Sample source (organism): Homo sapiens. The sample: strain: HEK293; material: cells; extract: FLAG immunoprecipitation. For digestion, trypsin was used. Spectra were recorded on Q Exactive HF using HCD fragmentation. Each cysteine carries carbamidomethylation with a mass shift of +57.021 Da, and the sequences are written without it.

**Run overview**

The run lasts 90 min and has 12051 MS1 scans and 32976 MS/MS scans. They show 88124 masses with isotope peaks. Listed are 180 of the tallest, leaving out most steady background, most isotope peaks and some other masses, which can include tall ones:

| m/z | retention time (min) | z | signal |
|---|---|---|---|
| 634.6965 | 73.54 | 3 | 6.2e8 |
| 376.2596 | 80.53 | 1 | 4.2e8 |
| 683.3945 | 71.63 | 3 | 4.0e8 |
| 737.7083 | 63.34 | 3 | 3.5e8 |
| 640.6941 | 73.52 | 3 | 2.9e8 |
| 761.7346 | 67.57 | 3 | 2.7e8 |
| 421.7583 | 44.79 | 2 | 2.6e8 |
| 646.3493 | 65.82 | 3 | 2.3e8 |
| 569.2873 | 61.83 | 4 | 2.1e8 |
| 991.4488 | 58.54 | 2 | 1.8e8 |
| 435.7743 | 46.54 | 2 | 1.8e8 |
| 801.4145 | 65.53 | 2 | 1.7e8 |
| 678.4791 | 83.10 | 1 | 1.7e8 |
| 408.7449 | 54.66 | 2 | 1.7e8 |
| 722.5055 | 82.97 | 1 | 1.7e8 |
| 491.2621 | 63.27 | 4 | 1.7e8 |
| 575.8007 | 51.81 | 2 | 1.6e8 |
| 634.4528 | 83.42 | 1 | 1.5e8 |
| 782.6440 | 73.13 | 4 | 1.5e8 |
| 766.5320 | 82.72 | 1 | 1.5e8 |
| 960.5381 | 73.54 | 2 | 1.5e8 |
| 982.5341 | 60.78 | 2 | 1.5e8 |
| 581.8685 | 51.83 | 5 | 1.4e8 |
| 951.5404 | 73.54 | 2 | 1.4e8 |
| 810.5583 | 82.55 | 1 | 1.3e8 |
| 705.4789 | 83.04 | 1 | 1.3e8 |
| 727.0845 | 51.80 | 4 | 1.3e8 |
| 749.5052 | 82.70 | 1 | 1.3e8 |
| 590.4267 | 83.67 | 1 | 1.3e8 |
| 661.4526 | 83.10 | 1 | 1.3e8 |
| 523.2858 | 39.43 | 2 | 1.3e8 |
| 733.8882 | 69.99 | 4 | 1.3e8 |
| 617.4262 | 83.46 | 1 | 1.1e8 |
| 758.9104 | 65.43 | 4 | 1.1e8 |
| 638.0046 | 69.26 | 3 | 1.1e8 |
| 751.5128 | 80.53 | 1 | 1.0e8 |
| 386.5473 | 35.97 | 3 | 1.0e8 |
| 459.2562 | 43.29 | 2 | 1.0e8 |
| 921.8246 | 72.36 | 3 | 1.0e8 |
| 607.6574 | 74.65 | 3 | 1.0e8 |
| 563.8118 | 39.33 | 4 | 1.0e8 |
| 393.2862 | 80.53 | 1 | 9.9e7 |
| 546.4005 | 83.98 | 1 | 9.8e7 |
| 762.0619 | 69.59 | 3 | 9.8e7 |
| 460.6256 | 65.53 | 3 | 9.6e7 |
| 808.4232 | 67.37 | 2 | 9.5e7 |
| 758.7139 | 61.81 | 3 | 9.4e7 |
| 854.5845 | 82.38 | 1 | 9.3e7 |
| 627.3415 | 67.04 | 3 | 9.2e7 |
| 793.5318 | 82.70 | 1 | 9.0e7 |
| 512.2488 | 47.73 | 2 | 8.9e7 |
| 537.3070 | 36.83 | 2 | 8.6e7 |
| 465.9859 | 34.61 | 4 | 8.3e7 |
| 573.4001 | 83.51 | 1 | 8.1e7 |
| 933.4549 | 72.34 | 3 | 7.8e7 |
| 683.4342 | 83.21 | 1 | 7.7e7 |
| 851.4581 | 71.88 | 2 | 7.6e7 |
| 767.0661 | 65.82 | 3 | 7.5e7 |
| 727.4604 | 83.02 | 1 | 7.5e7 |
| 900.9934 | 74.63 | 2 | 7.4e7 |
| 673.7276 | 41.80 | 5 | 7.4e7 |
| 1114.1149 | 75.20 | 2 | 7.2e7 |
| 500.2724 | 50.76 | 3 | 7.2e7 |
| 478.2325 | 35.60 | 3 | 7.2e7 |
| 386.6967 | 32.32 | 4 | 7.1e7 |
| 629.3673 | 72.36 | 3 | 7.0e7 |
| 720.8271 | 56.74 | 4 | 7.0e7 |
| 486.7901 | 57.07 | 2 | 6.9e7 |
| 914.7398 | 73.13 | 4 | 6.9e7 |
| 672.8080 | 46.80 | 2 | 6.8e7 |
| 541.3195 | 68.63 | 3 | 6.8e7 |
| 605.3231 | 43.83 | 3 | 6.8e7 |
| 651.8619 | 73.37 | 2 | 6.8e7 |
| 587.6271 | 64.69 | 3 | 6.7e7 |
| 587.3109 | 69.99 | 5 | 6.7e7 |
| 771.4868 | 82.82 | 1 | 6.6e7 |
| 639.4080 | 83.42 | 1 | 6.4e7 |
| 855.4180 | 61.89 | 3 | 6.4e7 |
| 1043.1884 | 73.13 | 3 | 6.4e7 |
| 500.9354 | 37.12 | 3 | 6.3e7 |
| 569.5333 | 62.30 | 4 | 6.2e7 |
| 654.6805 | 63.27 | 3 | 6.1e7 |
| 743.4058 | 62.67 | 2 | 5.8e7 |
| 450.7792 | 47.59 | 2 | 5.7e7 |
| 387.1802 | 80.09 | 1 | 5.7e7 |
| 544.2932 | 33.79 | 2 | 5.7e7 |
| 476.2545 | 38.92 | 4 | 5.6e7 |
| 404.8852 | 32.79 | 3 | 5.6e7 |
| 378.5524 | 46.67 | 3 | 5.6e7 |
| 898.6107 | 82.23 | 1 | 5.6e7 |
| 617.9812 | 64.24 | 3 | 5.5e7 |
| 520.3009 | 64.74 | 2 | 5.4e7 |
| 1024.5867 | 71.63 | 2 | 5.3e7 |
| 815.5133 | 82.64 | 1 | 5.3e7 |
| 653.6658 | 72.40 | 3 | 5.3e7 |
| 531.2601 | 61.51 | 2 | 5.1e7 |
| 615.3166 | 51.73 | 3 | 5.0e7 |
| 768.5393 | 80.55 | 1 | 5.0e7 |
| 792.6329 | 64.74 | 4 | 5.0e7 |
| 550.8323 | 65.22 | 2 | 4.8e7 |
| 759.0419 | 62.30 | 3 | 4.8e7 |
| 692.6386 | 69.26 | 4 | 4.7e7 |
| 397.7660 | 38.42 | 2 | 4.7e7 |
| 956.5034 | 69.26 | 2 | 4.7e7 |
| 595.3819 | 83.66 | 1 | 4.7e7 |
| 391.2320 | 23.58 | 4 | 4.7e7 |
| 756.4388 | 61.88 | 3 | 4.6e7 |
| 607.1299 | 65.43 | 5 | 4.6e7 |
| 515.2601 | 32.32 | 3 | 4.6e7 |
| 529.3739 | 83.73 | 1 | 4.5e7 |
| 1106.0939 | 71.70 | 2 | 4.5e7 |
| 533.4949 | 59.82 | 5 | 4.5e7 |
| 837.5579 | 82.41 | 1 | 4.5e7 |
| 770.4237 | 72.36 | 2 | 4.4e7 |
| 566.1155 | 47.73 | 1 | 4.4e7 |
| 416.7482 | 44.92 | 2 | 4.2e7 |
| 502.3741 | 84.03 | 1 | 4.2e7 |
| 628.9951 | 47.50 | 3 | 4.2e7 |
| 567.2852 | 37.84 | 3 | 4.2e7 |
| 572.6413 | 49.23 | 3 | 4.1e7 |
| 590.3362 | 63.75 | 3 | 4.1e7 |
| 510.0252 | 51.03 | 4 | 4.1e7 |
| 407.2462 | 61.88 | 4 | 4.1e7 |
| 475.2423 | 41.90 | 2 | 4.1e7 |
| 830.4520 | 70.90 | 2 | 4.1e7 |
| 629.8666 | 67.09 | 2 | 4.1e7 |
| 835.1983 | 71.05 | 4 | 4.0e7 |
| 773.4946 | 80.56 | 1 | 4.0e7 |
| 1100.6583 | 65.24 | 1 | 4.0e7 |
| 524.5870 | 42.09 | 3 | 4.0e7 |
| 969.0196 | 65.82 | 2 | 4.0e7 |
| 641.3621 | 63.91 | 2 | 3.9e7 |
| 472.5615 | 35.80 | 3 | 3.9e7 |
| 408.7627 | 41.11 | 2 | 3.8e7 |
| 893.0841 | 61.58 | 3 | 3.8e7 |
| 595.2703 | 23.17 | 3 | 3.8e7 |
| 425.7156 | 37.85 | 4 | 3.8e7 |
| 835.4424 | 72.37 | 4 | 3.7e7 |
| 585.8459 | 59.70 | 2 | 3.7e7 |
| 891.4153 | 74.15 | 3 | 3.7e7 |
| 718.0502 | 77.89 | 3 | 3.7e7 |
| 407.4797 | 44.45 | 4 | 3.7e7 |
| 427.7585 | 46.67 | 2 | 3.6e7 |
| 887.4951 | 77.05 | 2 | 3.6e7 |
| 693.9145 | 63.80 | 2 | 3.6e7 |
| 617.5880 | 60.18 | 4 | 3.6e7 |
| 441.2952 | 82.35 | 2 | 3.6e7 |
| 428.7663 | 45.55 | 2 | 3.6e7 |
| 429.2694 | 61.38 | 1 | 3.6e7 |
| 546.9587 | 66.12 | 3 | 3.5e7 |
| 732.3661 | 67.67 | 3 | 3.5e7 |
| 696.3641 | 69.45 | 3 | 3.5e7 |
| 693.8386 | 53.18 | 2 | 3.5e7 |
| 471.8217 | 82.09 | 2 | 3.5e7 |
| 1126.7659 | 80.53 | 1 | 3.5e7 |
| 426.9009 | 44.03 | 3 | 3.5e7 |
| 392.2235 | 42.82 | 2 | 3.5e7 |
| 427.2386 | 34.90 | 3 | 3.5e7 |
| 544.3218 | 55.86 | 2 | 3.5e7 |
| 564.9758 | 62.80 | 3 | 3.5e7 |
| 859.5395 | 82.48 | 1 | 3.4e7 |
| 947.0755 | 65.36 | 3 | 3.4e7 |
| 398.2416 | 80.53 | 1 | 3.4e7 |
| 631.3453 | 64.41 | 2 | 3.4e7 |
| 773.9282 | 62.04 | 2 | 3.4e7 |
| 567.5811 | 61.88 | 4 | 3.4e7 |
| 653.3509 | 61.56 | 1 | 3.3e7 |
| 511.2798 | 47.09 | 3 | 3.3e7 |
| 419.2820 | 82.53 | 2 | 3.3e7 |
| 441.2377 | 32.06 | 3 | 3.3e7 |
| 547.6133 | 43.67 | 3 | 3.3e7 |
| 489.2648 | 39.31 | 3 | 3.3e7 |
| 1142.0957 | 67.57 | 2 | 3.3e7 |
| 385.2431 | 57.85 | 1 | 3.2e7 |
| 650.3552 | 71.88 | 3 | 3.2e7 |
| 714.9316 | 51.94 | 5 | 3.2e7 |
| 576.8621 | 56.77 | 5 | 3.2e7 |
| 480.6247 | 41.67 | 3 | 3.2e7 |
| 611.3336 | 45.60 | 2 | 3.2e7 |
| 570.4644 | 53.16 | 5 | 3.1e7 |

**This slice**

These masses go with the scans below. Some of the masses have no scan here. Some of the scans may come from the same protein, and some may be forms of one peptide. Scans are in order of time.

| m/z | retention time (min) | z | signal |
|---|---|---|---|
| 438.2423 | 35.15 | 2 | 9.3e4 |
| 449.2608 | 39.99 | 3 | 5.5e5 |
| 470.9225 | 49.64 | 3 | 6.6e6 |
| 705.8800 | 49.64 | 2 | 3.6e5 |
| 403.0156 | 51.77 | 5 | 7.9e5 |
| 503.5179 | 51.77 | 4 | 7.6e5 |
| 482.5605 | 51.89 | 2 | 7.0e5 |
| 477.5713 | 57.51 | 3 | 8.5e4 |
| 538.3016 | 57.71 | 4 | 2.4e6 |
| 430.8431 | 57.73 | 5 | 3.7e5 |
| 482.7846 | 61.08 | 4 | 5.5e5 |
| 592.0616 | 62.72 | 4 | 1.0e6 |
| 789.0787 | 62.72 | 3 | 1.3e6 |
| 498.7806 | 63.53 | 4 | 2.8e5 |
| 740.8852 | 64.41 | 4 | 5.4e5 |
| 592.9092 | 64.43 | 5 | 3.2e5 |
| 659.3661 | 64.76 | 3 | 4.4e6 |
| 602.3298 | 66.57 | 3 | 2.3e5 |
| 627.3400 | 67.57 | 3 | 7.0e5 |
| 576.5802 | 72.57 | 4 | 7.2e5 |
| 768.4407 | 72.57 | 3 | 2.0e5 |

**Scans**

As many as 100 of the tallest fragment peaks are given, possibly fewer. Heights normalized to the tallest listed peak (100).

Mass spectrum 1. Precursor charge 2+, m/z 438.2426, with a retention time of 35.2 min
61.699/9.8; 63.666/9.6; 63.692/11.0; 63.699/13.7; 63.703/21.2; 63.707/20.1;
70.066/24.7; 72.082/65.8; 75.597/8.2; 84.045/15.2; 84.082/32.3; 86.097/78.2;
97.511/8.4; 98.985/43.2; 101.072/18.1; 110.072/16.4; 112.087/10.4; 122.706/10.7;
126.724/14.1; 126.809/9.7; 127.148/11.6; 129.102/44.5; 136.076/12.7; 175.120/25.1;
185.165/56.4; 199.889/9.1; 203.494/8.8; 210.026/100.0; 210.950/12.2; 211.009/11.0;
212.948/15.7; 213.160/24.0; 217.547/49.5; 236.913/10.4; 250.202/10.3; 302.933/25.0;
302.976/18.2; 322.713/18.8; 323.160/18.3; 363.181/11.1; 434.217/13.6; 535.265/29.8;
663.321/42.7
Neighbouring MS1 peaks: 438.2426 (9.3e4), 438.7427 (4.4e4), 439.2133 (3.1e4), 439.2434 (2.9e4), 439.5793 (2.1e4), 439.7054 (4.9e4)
Rank 1: VLQTAGMR - 0.99
Peak labels:
immonium V	72.082
immonium Q-NH3	84.045
immonium L/I	86.097
immonium Q	101.072
immonium R-NH3	112.087
y1	175.120
a2	185.165
b2	213.160
y6-H2O++	323.160
y3	363.181
y4	434.217
y5	535.265
y6	663.321

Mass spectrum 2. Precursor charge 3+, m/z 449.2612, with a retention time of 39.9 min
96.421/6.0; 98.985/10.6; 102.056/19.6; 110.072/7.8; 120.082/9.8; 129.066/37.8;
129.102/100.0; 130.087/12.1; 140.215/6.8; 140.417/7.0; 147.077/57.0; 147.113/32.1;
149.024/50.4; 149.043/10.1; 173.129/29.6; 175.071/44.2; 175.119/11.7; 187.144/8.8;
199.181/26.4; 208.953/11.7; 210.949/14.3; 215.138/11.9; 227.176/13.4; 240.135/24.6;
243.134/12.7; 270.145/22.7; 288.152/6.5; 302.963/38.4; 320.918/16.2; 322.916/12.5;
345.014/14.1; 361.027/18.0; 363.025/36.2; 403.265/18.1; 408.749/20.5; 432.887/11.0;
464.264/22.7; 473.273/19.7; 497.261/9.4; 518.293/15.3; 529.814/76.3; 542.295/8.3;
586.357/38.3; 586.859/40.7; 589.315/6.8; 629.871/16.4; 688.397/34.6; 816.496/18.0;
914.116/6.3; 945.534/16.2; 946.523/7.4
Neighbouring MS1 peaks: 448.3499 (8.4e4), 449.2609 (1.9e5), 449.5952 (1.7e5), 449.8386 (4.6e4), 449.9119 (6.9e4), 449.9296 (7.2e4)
Rank 1: SSLLEKGLDGAKK - 0.99
Peak labels:
immonium E	102.056
GA internal	129.066
y1-H2O	129.102
y1-NH3	130.087
a2	147.077
y1	147.113
b2	175.071
LL-CO internal	199.181
LE-CO internal	215.138
LL internal	227.176
LE internal	243.134
b3-H2O	270.145
b3	288.152
y4	403.265
y8++	408.749
y9-H2O++	464.264
y9++	473.273
y5	518.293
y10++	529.814
y11++	586.357
y11++ M+1	586.859
y12++	629.871
y7	688.397
y8	816.496
y9	945.534

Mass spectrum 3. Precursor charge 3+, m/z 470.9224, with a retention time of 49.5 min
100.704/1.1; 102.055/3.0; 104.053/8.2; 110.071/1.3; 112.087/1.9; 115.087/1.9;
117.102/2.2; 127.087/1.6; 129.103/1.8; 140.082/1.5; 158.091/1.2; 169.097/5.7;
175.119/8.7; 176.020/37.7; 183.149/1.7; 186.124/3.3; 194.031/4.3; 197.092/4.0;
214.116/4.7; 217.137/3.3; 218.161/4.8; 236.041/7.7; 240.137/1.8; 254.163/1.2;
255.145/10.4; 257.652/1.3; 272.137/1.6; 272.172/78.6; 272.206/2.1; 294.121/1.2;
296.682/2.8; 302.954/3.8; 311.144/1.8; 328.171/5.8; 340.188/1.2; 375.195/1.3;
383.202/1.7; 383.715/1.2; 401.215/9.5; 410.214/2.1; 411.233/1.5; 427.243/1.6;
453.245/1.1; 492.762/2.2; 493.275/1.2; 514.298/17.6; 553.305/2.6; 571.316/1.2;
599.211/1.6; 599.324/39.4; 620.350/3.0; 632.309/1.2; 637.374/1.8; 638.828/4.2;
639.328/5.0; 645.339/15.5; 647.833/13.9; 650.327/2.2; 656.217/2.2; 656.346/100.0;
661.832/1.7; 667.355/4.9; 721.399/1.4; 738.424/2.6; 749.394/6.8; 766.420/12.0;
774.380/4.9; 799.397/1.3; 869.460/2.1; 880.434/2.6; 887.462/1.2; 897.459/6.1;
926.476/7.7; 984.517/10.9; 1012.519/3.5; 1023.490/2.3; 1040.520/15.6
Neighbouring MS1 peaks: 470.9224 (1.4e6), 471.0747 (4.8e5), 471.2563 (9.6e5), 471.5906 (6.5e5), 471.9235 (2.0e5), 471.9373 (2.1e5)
Rank 1: VNGRPLEMIEPR - 0.99
Peak labels:
immonium E	102.055
immonium M	104.053
immonium R-NH3	112.087
y1-NH3	158.091
y1	175.119
a2	186.124
b2-NH3	197.092
b2	214.116
y2-H2O	254.163
y2-NH3	255.145
y4++	257.652
y2	272.172
NGR internal	328.171
PLE internal	340.188
y3-H2O	383.202
b7++	383.715
y3	401.215
b4-NH3	410.214
b4	427.243
y8++	492.762
y4	514.298
y10++	599.324
b6-NH3	620.350
b6	637.374
y5	645.339
y11-NH3++	647.833
y11++	656.346
a7	738.424
b7-NH3	749.394
b7	766.420
y6	774.380
y7-H2O	869.460
b8-NH3	880.434
y7	887.462
b8	897.459
y8	984.517

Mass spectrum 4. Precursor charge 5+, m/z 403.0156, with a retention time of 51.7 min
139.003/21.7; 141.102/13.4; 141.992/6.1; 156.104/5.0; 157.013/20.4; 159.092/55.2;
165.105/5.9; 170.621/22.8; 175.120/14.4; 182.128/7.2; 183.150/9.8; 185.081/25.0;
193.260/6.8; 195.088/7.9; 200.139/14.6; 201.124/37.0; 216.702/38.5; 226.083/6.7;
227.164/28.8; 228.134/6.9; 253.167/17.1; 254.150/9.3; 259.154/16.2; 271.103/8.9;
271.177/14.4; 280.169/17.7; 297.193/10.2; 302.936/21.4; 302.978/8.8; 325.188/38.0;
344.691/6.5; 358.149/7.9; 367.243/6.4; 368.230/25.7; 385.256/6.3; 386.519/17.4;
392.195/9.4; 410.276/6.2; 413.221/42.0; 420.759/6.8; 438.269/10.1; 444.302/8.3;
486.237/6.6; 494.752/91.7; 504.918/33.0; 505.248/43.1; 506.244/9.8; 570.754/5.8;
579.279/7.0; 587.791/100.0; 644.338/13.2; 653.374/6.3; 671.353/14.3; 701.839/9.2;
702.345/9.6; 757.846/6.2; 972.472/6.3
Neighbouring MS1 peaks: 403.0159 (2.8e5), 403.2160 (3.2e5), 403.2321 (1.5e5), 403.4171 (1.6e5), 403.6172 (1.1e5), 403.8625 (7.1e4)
Rank 1: AKAPIQDIWYHEDRIR - 0.99
Peak labels:
immonium W	159.092
y1	175.120
b2-H2O	182.128
b2	200.139
b3-H2O	253.167
b3-NH3	254.150
b3	271.177
y4++	280.169
KAP internal	297.193
y5++	344.691
b4	368.230
y8+++	392.195
KAPI internal	410.276
y6++	413.221
y3	444.302
y7-NH3++	486.237
y7++	494.752
y8-NH3++	579.279
y8++	587.791
y9++	644.338
y5-NH3	671.353

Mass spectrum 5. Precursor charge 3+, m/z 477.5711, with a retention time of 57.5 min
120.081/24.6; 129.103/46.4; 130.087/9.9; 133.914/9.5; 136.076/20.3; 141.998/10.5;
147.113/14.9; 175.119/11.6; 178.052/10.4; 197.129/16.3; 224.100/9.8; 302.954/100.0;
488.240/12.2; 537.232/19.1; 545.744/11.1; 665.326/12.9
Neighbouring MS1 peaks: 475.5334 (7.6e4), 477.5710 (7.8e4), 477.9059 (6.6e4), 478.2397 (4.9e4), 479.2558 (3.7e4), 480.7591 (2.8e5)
Rank 1: QLVDYFKDSGMK - 0.90
Peak labels:
immonium F	120.081
y1-H2O	129.103
y1-NH3	130.087
immonium Y	136.076
y1	147.113
y8++	488.240
y5	537.232
y9++	545.744
y6	665.326

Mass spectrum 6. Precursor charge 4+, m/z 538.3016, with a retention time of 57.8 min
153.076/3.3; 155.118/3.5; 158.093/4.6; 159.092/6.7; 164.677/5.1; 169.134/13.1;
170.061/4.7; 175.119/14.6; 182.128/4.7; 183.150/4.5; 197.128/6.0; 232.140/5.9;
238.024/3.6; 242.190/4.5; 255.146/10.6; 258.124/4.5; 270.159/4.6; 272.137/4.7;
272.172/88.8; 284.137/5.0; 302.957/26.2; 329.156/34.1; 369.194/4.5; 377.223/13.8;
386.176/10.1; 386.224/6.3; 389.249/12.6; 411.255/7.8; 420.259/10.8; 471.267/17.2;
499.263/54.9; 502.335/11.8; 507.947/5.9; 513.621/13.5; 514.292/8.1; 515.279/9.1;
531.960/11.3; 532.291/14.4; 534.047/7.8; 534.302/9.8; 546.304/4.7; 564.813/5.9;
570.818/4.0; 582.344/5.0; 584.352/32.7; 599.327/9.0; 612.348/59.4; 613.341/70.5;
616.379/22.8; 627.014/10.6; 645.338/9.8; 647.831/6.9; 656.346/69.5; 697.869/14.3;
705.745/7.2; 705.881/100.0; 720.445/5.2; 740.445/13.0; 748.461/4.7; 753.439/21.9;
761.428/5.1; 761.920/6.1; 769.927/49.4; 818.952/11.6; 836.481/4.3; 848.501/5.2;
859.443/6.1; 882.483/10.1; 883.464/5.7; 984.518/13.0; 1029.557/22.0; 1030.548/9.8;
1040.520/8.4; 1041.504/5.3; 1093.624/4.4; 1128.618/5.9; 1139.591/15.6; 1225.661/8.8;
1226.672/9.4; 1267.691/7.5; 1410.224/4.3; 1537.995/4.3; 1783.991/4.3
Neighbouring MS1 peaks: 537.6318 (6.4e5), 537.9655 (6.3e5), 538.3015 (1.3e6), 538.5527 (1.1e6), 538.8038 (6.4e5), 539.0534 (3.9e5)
Against scan 3, the neutral mass is about 739.43 Da heavier. The peaks in common include scan 3's y1, y2, y5, y8, y10++ and y11++. Shifted by that mass, divided by the ion's charge: that scan's b7++ to 753.439 (b14++ here).
Rank 1: RGN[Deamidated]GLIKVNGRPLEMIEPR - 0.90
Peak labels:
y1-NH3	158.093
y1	175.119
y2-NH3	255.146
y2	272.172
b3	329.156
b4	386.176
b8-H2O++	411.255
b8++	420.259
a5	471.267
b5	499.263
y13+++	513.621
parent-NH3++++	534.047
parent-NH3++++ M+1	534.302
b15+++	546.304
y9++	570.818
a6	584.352
y10++	599.327
b6	612.348
b17+++	627.014
y5	645.338
y11-NH3++	647.831
y11++	656.346
y12++	705.881
b7	740.445
b14++	753.439
y13++	769.927
b15++	818.952
y8	984.518

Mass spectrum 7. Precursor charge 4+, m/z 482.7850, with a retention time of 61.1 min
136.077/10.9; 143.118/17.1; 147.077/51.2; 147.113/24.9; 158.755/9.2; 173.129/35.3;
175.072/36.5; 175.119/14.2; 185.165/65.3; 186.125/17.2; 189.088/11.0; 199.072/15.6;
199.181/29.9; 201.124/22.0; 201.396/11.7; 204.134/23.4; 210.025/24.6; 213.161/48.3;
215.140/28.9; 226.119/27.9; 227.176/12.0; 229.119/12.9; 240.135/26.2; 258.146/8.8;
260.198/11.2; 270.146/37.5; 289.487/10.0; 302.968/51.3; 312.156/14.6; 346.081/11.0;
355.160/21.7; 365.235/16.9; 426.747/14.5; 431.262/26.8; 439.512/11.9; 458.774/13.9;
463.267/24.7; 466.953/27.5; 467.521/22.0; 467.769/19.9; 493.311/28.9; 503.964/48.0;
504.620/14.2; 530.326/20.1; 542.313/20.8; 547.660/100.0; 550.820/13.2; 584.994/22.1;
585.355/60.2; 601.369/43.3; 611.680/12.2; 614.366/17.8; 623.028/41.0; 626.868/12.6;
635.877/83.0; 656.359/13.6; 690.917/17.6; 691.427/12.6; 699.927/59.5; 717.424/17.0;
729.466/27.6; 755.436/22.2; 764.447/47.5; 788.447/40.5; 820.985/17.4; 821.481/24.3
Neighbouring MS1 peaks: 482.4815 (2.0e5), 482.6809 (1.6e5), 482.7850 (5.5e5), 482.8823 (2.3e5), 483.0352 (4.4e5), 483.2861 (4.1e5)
Compared with scan 2, this peptide measures about 582.35 Da heavier. Shared peaks include scan 2's b2 and y1. Moved by the same mass, divided by the ion's charge: scan 2's y8++ to 699.927 (y15++ here), y9++ to 764.447 (y16++ here), y10++ to 820.985 (y17++ here).
Rank 1: SSLLEKGLDGAKKAVGGLGK - 0.99
Peak labels:
a2	147.077
y1	147.113
SL-CO internal	173.129
b2	175.072
y2-H2O	186.125
LL-CO internal	199.181
SL internal	201.124
y2	204.134
LL internal	227.176
LD internal	229.119
EK-H2O internal	240.135
EK internal	258.146
b3-H2O	270.146
y8++	365.235
y5	431.262
y15+++	466.953
y11++	493.311
y6	530.326
y12-NH3++	542.313
y17+++	547.660
y12++	550.820
y18+++	585.355
y7	601.369
y19+++	614.366
y14-H2O++	626.868
y14++	635.877
y15-H2O++	690.917
y15++	699.927
y8	729.466
y16-H2O++	755.436
y16++	764.447
y17++	820.985
y17++ M+1	821.481

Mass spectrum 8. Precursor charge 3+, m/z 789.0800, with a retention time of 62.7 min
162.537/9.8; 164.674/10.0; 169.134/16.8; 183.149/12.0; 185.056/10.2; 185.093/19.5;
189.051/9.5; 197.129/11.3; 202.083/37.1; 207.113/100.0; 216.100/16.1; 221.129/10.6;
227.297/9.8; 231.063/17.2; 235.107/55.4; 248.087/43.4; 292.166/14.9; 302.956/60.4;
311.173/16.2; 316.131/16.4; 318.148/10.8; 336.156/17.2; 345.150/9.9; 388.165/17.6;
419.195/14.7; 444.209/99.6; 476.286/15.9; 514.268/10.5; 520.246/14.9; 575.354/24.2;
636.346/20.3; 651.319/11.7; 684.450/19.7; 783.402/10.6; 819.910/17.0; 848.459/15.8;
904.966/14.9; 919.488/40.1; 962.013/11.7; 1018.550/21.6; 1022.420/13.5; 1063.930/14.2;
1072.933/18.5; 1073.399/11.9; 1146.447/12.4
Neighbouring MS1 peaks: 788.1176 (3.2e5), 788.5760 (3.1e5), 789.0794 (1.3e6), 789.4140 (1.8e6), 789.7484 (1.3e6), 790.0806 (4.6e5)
Rank 1: SFTTTIHKVNSMVAYKIPVND - 0.90
Peak labels:
PV-CO internal	169.134
PV internal	197.129
NS internal	202.083
a2	207.113
y2-NH3	231.063
b2	235.107
y2	248.087
YK internal	292.166
PVN internal	311.173
b3-H2O	318.148
b3	336.156
b4-H2O	419.195
y4	444.209
AYKI internal	476.286
b5-H2O	520.246
parent-NH3+++	783.402
y7	848.459
b16++	904.966
y8	919.488
y9	1018.550

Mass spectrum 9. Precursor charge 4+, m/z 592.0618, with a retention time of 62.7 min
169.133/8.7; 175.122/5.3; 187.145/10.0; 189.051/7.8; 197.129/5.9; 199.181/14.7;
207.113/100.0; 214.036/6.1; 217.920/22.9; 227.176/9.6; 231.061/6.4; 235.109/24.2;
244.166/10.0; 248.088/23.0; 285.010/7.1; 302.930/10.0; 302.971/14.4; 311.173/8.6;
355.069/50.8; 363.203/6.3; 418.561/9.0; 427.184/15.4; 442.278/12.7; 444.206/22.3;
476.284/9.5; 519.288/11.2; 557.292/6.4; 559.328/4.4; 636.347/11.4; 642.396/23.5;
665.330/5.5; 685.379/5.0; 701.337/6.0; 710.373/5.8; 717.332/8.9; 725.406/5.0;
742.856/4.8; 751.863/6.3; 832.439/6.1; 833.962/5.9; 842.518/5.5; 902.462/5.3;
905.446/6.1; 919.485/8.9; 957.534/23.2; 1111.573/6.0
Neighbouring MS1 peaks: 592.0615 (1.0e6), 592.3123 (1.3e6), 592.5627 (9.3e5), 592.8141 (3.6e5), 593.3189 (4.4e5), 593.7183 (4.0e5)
The same neutral mass as scan 8, at another charge and at about the same time. The peaks in common include that scan's b2, y2, y4 and y8.
Rank 1: SFTTTIHKVNSMVAYKIPVND - 0.90
Peak labels:
a2	207.113
y2-NH3	231.061
b2	235.109
y2	248.088
PVN internal	311.173
AYK internal	363.203
y4-NH3	427.184
y4	444.206
AYKI internal	476.284
y5	557.292
b12-H2O++	665.330
y6	685.379
y8-NH3	902.462
y8	919.485
b10-H2O	1111.573

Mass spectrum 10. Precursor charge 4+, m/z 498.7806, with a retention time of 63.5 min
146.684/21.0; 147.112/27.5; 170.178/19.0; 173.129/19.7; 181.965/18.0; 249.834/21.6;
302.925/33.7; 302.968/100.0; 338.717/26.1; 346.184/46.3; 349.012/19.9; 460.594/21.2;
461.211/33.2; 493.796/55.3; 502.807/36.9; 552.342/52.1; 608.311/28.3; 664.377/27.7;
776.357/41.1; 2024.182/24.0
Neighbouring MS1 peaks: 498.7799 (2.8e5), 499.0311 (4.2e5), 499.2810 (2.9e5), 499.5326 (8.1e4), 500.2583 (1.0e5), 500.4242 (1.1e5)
Rank 1: RVGLIHISQVISEVDGNR - 0.90
Peak labels:
b6++	338.717
y3	346.184
y4	461.211
b9-H2O++	493.796
b9++	502.807
b10++	552.342
y7	776.357

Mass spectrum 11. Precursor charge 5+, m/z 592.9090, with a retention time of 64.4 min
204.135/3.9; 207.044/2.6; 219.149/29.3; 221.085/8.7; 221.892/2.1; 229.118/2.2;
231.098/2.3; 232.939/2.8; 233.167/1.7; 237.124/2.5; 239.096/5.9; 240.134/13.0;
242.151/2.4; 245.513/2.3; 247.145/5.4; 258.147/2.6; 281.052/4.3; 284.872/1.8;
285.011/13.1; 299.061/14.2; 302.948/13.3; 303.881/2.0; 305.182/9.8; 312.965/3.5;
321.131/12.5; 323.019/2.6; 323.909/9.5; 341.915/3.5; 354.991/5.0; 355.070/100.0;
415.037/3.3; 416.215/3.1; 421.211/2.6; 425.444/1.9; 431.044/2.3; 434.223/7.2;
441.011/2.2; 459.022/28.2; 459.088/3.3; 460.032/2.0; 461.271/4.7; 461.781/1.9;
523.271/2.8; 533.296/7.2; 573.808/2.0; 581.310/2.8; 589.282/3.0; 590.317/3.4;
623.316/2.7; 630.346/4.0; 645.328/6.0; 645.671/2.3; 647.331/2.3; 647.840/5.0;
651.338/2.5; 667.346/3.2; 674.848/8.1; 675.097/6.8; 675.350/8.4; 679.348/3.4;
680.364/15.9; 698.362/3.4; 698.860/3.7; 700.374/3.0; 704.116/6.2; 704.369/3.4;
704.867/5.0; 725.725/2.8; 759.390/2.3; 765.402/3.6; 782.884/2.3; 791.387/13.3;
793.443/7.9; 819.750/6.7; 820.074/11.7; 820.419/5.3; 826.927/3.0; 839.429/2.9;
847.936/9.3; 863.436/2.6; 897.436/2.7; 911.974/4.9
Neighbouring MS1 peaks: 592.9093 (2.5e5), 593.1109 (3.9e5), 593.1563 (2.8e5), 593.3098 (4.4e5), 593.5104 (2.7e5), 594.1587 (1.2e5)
Rank 1: FVEKYTELQKLGETDEEKLFVETGK - 0.99
Peak labels:
y2	204.135
a2	219.149
b2	247.145
y5-H2O++	258.147
y3	305.182
y4-H2O	416.215
EKY internal	421.211
y4	434.223
y8++	461.271
y5	533.296
y10-H2O++	581.310
y10++	590.317
y11++	647.840
b5	667.346
y6	680.364
y12++	698.362
y12++ M+1	698.860
y20+++	765.402
y14-NH3++	782.884
y14++	791.387
y7	793.443
y21+++	819.750
y15-NH3++	839.429
y15++	847.936
b7	897.436
y16++	911.974

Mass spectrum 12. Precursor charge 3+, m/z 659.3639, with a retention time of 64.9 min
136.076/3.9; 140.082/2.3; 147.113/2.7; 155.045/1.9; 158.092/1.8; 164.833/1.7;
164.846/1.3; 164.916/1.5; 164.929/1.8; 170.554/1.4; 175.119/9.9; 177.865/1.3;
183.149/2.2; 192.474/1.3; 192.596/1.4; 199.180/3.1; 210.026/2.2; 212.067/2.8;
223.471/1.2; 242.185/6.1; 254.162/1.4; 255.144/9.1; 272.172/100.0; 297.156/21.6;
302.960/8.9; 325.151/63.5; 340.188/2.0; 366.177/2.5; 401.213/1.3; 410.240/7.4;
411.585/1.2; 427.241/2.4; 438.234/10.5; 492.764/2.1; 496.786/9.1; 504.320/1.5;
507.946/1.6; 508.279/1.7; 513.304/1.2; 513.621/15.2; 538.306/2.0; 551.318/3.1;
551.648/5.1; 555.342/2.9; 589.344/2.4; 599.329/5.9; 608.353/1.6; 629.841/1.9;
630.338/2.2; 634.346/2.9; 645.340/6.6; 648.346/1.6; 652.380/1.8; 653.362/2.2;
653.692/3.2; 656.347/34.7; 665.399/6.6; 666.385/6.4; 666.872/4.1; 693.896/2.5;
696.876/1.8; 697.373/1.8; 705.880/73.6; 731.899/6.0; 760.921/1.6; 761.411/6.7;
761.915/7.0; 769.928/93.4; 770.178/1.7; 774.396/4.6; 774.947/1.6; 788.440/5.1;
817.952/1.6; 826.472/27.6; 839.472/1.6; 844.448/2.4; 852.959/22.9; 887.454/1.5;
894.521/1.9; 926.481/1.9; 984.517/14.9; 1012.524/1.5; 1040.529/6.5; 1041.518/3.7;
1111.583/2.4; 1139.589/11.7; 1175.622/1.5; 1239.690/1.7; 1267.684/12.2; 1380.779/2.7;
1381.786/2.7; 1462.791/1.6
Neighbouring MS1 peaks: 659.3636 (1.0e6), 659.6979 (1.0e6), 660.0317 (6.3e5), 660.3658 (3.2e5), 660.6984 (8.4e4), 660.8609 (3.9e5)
Compared with scan 3, the neutral mass is about 565.32 Da heavier. Shared peaks include that scan's y1, y2, y3, y5, y8, y8++, y10++ and y11++. Shifted by that mass: that scan's b8 to 1462.791 (b14 here).
Rank 1: GN[Ammonia-loss]GLIKVNGRPLEMIEPR - 0.70; else another sequence or form - 0.30
Peak labels:
b2	155.045
y1-NH3	158.092
y1	175.119
y3-NH3++	192.596
b3	212.067
IK internal	242.185
y2-H2O	254.162
y2-NH3	255.144
y2	272.172
a4	297.156
b4	325.151
PLE internal	340.188
y3	401.213
a5	410.240
VNGR internal	427.241
b5	438.234
y8++	492.764
b10++	496.786
y10++	599.329
y5	645.340
parent-H2O+++	653.362
parent-NH3+++	653.692
y11++	656.347
b7	665.399
y12-H2O++	696.876
y12-NH3++	697.373
y12++	705.880
b14++	731.899
y13-H2O++	760.921
y13-NH3++	761.411
y13-NH3++ M+1	761.915
y13++	769.928
b15++	788.440
y14-NH3++	817.952
y14++	826.472
b16-NH3++	844.448
b16++	852.959
y8	984.517
b14	1462.791

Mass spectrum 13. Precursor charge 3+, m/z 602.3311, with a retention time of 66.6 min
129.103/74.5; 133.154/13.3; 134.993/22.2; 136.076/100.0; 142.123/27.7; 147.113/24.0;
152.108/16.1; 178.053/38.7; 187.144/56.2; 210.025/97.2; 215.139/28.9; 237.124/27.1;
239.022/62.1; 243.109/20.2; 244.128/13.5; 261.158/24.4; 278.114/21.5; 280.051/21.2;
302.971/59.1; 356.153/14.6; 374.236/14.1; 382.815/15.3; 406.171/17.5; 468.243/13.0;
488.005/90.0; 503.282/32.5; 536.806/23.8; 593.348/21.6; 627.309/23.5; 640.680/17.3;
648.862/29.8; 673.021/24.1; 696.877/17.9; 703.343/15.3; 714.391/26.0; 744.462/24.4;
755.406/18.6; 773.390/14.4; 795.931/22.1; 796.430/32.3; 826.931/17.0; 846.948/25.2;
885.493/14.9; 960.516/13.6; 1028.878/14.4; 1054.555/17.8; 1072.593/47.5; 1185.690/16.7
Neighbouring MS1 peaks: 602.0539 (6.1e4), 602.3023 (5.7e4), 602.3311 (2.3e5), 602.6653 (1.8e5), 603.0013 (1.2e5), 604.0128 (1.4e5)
Rank 1: LTYNQINDVIKEINK - 0.99
Peak labels:
y1-H2O	129.103
immonium Y	136.076
y1	147.113
a2	187.144
b2	215.139
y2-NH3	244.128
y2	261.158
y3	374.236
YNQ internal	406.171
y4	503.282
y9++	536.806
y10++	593.348
y11-NH3++	648.862
y12++	714.391
y6	744.462
y13++	795.931
y13++ M+1	796.430
y9	1072.593
y10	1185.690

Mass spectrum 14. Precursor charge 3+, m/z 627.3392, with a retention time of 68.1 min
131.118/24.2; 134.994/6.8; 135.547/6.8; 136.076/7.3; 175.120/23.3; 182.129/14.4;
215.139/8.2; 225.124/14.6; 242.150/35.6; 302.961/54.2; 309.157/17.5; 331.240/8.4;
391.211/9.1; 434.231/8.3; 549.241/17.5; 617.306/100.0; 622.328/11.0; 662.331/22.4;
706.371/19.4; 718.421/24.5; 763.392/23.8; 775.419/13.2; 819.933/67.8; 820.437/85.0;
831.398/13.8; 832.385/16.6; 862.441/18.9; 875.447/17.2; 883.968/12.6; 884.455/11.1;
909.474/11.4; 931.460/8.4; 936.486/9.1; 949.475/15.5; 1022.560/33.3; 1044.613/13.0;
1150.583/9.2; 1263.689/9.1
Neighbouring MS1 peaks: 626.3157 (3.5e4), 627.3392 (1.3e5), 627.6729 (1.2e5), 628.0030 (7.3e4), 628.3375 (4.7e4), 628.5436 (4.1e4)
Rank 1: no reliable match

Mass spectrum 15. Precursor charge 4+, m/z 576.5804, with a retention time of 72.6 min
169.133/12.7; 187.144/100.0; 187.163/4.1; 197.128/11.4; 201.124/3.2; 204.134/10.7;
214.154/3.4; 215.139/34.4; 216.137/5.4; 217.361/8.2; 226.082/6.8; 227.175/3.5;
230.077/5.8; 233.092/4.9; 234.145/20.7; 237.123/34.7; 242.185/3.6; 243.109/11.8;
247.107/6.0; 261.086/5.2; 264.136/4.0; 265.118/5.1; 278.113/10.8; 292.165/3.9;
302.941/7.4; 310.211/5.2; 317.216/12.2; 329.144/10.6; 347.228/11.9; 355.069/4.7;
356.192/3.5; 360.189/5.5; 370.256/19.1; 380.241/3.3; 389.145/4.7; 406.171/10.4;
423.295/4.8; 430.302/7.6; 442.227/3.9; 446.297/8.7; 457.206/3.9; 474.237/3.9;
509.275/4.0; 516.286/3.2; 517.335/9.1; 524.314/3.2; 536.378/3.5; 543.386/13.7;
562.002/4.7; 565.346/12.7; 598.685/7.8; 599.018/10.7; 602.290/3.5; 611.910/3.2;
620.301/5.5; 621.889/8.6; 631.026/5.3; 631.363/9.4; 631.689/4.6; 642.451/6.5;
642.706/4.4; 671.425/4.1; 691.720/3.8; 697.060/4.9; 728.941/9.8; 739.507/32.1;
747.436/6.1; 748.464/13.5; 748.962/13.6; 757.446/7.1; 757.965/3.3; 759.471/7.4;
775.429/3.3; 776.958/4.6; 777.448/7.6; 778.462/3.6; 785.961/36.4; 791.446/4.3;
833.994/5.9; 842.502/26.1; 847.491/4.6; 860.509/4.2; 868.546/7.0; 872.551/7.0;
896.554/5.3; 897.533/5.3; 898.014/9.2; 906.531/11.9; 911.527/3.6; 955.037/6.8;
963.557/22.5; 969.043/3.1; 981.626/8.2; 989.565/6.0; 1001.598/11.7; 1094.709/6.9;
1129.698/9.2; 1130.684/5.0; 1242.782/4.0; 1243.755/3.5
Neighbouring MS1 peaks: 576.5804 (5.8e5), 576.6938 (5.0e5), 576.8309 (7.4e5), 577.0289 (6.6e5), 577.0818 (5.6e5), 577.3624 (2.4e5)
Compared with scan 13, the neutral mass is about 498.32 Da heavier. Recurring here: that scan's b2. Moved by the same mass, divided by the ion's charge: scan 13's y2 to 759.471 (y7 here), y3 to 872.551 (y8 here), y4 to 1001.598 (y9 here), y6 to 1242.782 (y11 here), y9++ to 785.961 (y14++ here).
Rank 1: LTYNQINDVIKEINKAVISK - 0.99
Peak labels:
a2	187.144
b2-H2O	197.128
IS internal	201.124
b2	215.139
y2-H2O	216.137
ND internal	230.077
y2	234.145
TY-CO internal	237.123
IK internal	242.185
NQ internal	243.109
TY-H2O internal	247.107
TY internal	265.118
YN internal	278.113
NDV internal	329.144
y3	347.228
NQI internal	356.192
b3-H2O	360.189
y7++	380.241
YNQ internal	406.171
INDV internal	442.227
y4	446.297
b4-H2O	474.237
y5	517.335
y14+++	524.314
y15+++	562.002
y10++	565.346
b5-H2O	602.290
b5	620.301
y11++	621.889
y17+++	642.706
y12++	671.425
y18+++	697.060
y13++	728.941
y7	759.471
y14-H2O++	776.958
y14-NH3++	777.448
y14++	785.961
y15-NH3++	833.994
y15++	842.502
y8	872.551
y16-H2O++	897.533
y16-NH3++	898.014
y16++	906.531
y17-NH3++	955.037
y17++	963.557
y9	1001.598
y10	1129.698
y11	1242.782

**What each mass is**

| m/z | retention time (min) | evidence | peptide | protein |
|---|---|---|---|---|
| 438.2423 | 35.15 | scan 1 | VLQTAGMR | FARP2 |
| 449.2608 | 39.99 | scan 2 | SSLLEKGLDGAKK | DCD, a contaminant |
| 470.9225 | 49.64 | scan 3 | VNGRPLEMIEPR | RPS16 |
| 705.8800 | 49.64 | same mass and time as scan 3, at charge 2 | VNGRPLEMIEPR | RPS16 |
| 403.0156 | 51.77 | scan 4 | AKAPIQDIWYHEDRIR | MRPS23 |
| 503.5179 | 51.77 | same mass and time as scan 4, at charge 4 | AKAPIQDIWYHEDRIR | MRPS23 |
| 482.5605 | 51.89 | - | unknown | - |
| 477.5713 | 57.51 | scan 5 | QLVDYFKDSGMK | FARP2 |
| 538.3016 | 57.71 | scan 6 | RGN[Deamidated]GLIKVNGRPLEMIEPR | RPS16 |
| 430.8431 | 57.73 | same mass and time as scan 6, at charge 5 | RGN[Deamidated]GLIKVNGRPLEMIEPR | RPS16 |
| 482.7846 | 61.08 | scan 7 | SSLLEKGLDGAKKAVGGLGK | DCD, a contaminant |
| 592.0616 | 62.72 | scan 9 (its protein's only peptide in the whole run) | SFTTTIHKVNSMVAYKIPVND | MAD2L1 (rests on one peptide) |
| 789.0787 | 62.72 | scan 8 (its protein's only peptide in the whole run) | SFTTTIHKVNSMVAYKIPVND | MAD2L1 (rests on one peptide) |
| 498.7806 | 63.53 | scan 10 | RVGLIHISQVISEVDGNR | CDC6 |
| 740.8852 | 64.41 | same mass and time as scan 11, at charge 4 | FVEKYTELQKLGETDEEKLFVETGK | MRPS23 |
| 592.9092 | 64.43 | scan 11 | FVEKYTELQKLGETDEEKLFVETGK | MRPS23 |
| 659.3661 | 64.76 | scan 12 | GN[Ammonia-loss]GLIKVNGRPLEMIEPR (uncertain) | RPS16, if the peptide is right |
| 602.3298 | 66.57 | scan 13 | LTYNQINDVIKEINK | SKA1 |
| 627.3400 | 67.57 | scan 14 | unknown | - |
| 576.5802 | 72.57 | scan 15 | LTYNQINDVIKEINKAVISK | SKA1 |
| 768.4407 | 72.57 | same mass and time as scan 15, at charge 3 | LTYNQINDVIKEINKAVISK | SKA1 |

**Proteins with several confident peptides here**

- Scans 1 and 5: 2 peptides of FERM, ARHGEF and pleckstrin domain-containing protein 2 (FARP2, O94887). These scans cover residues 10-17 and 350-361 of its 1054 residues.
- Scans 2 and 7: 2 peptides of Dermcidin (DCD, P81605), a common contaminant. These scans cover residues 63-82 of its 110 residues.
- Scans 3 and 6: 2 peptides of Small ribosomal subunit protein uS9 (RPS16, P62249). These scans cover residues 27-45 of its 146 residues. Scan 12 may belong here too.
- Scans 4 and 11: 2 peptides of Small ribosomal subunit protein mS23 (MRPS23, Q9Y3D9). These scans cover residues 56-71 and 99-123 of its 190 residues.
- Scans 13 and 15: 2 peptides of SKA complex subunit 1 (SKA1, Q96BD8). These scans cover residues 156-175 of its 255 residues.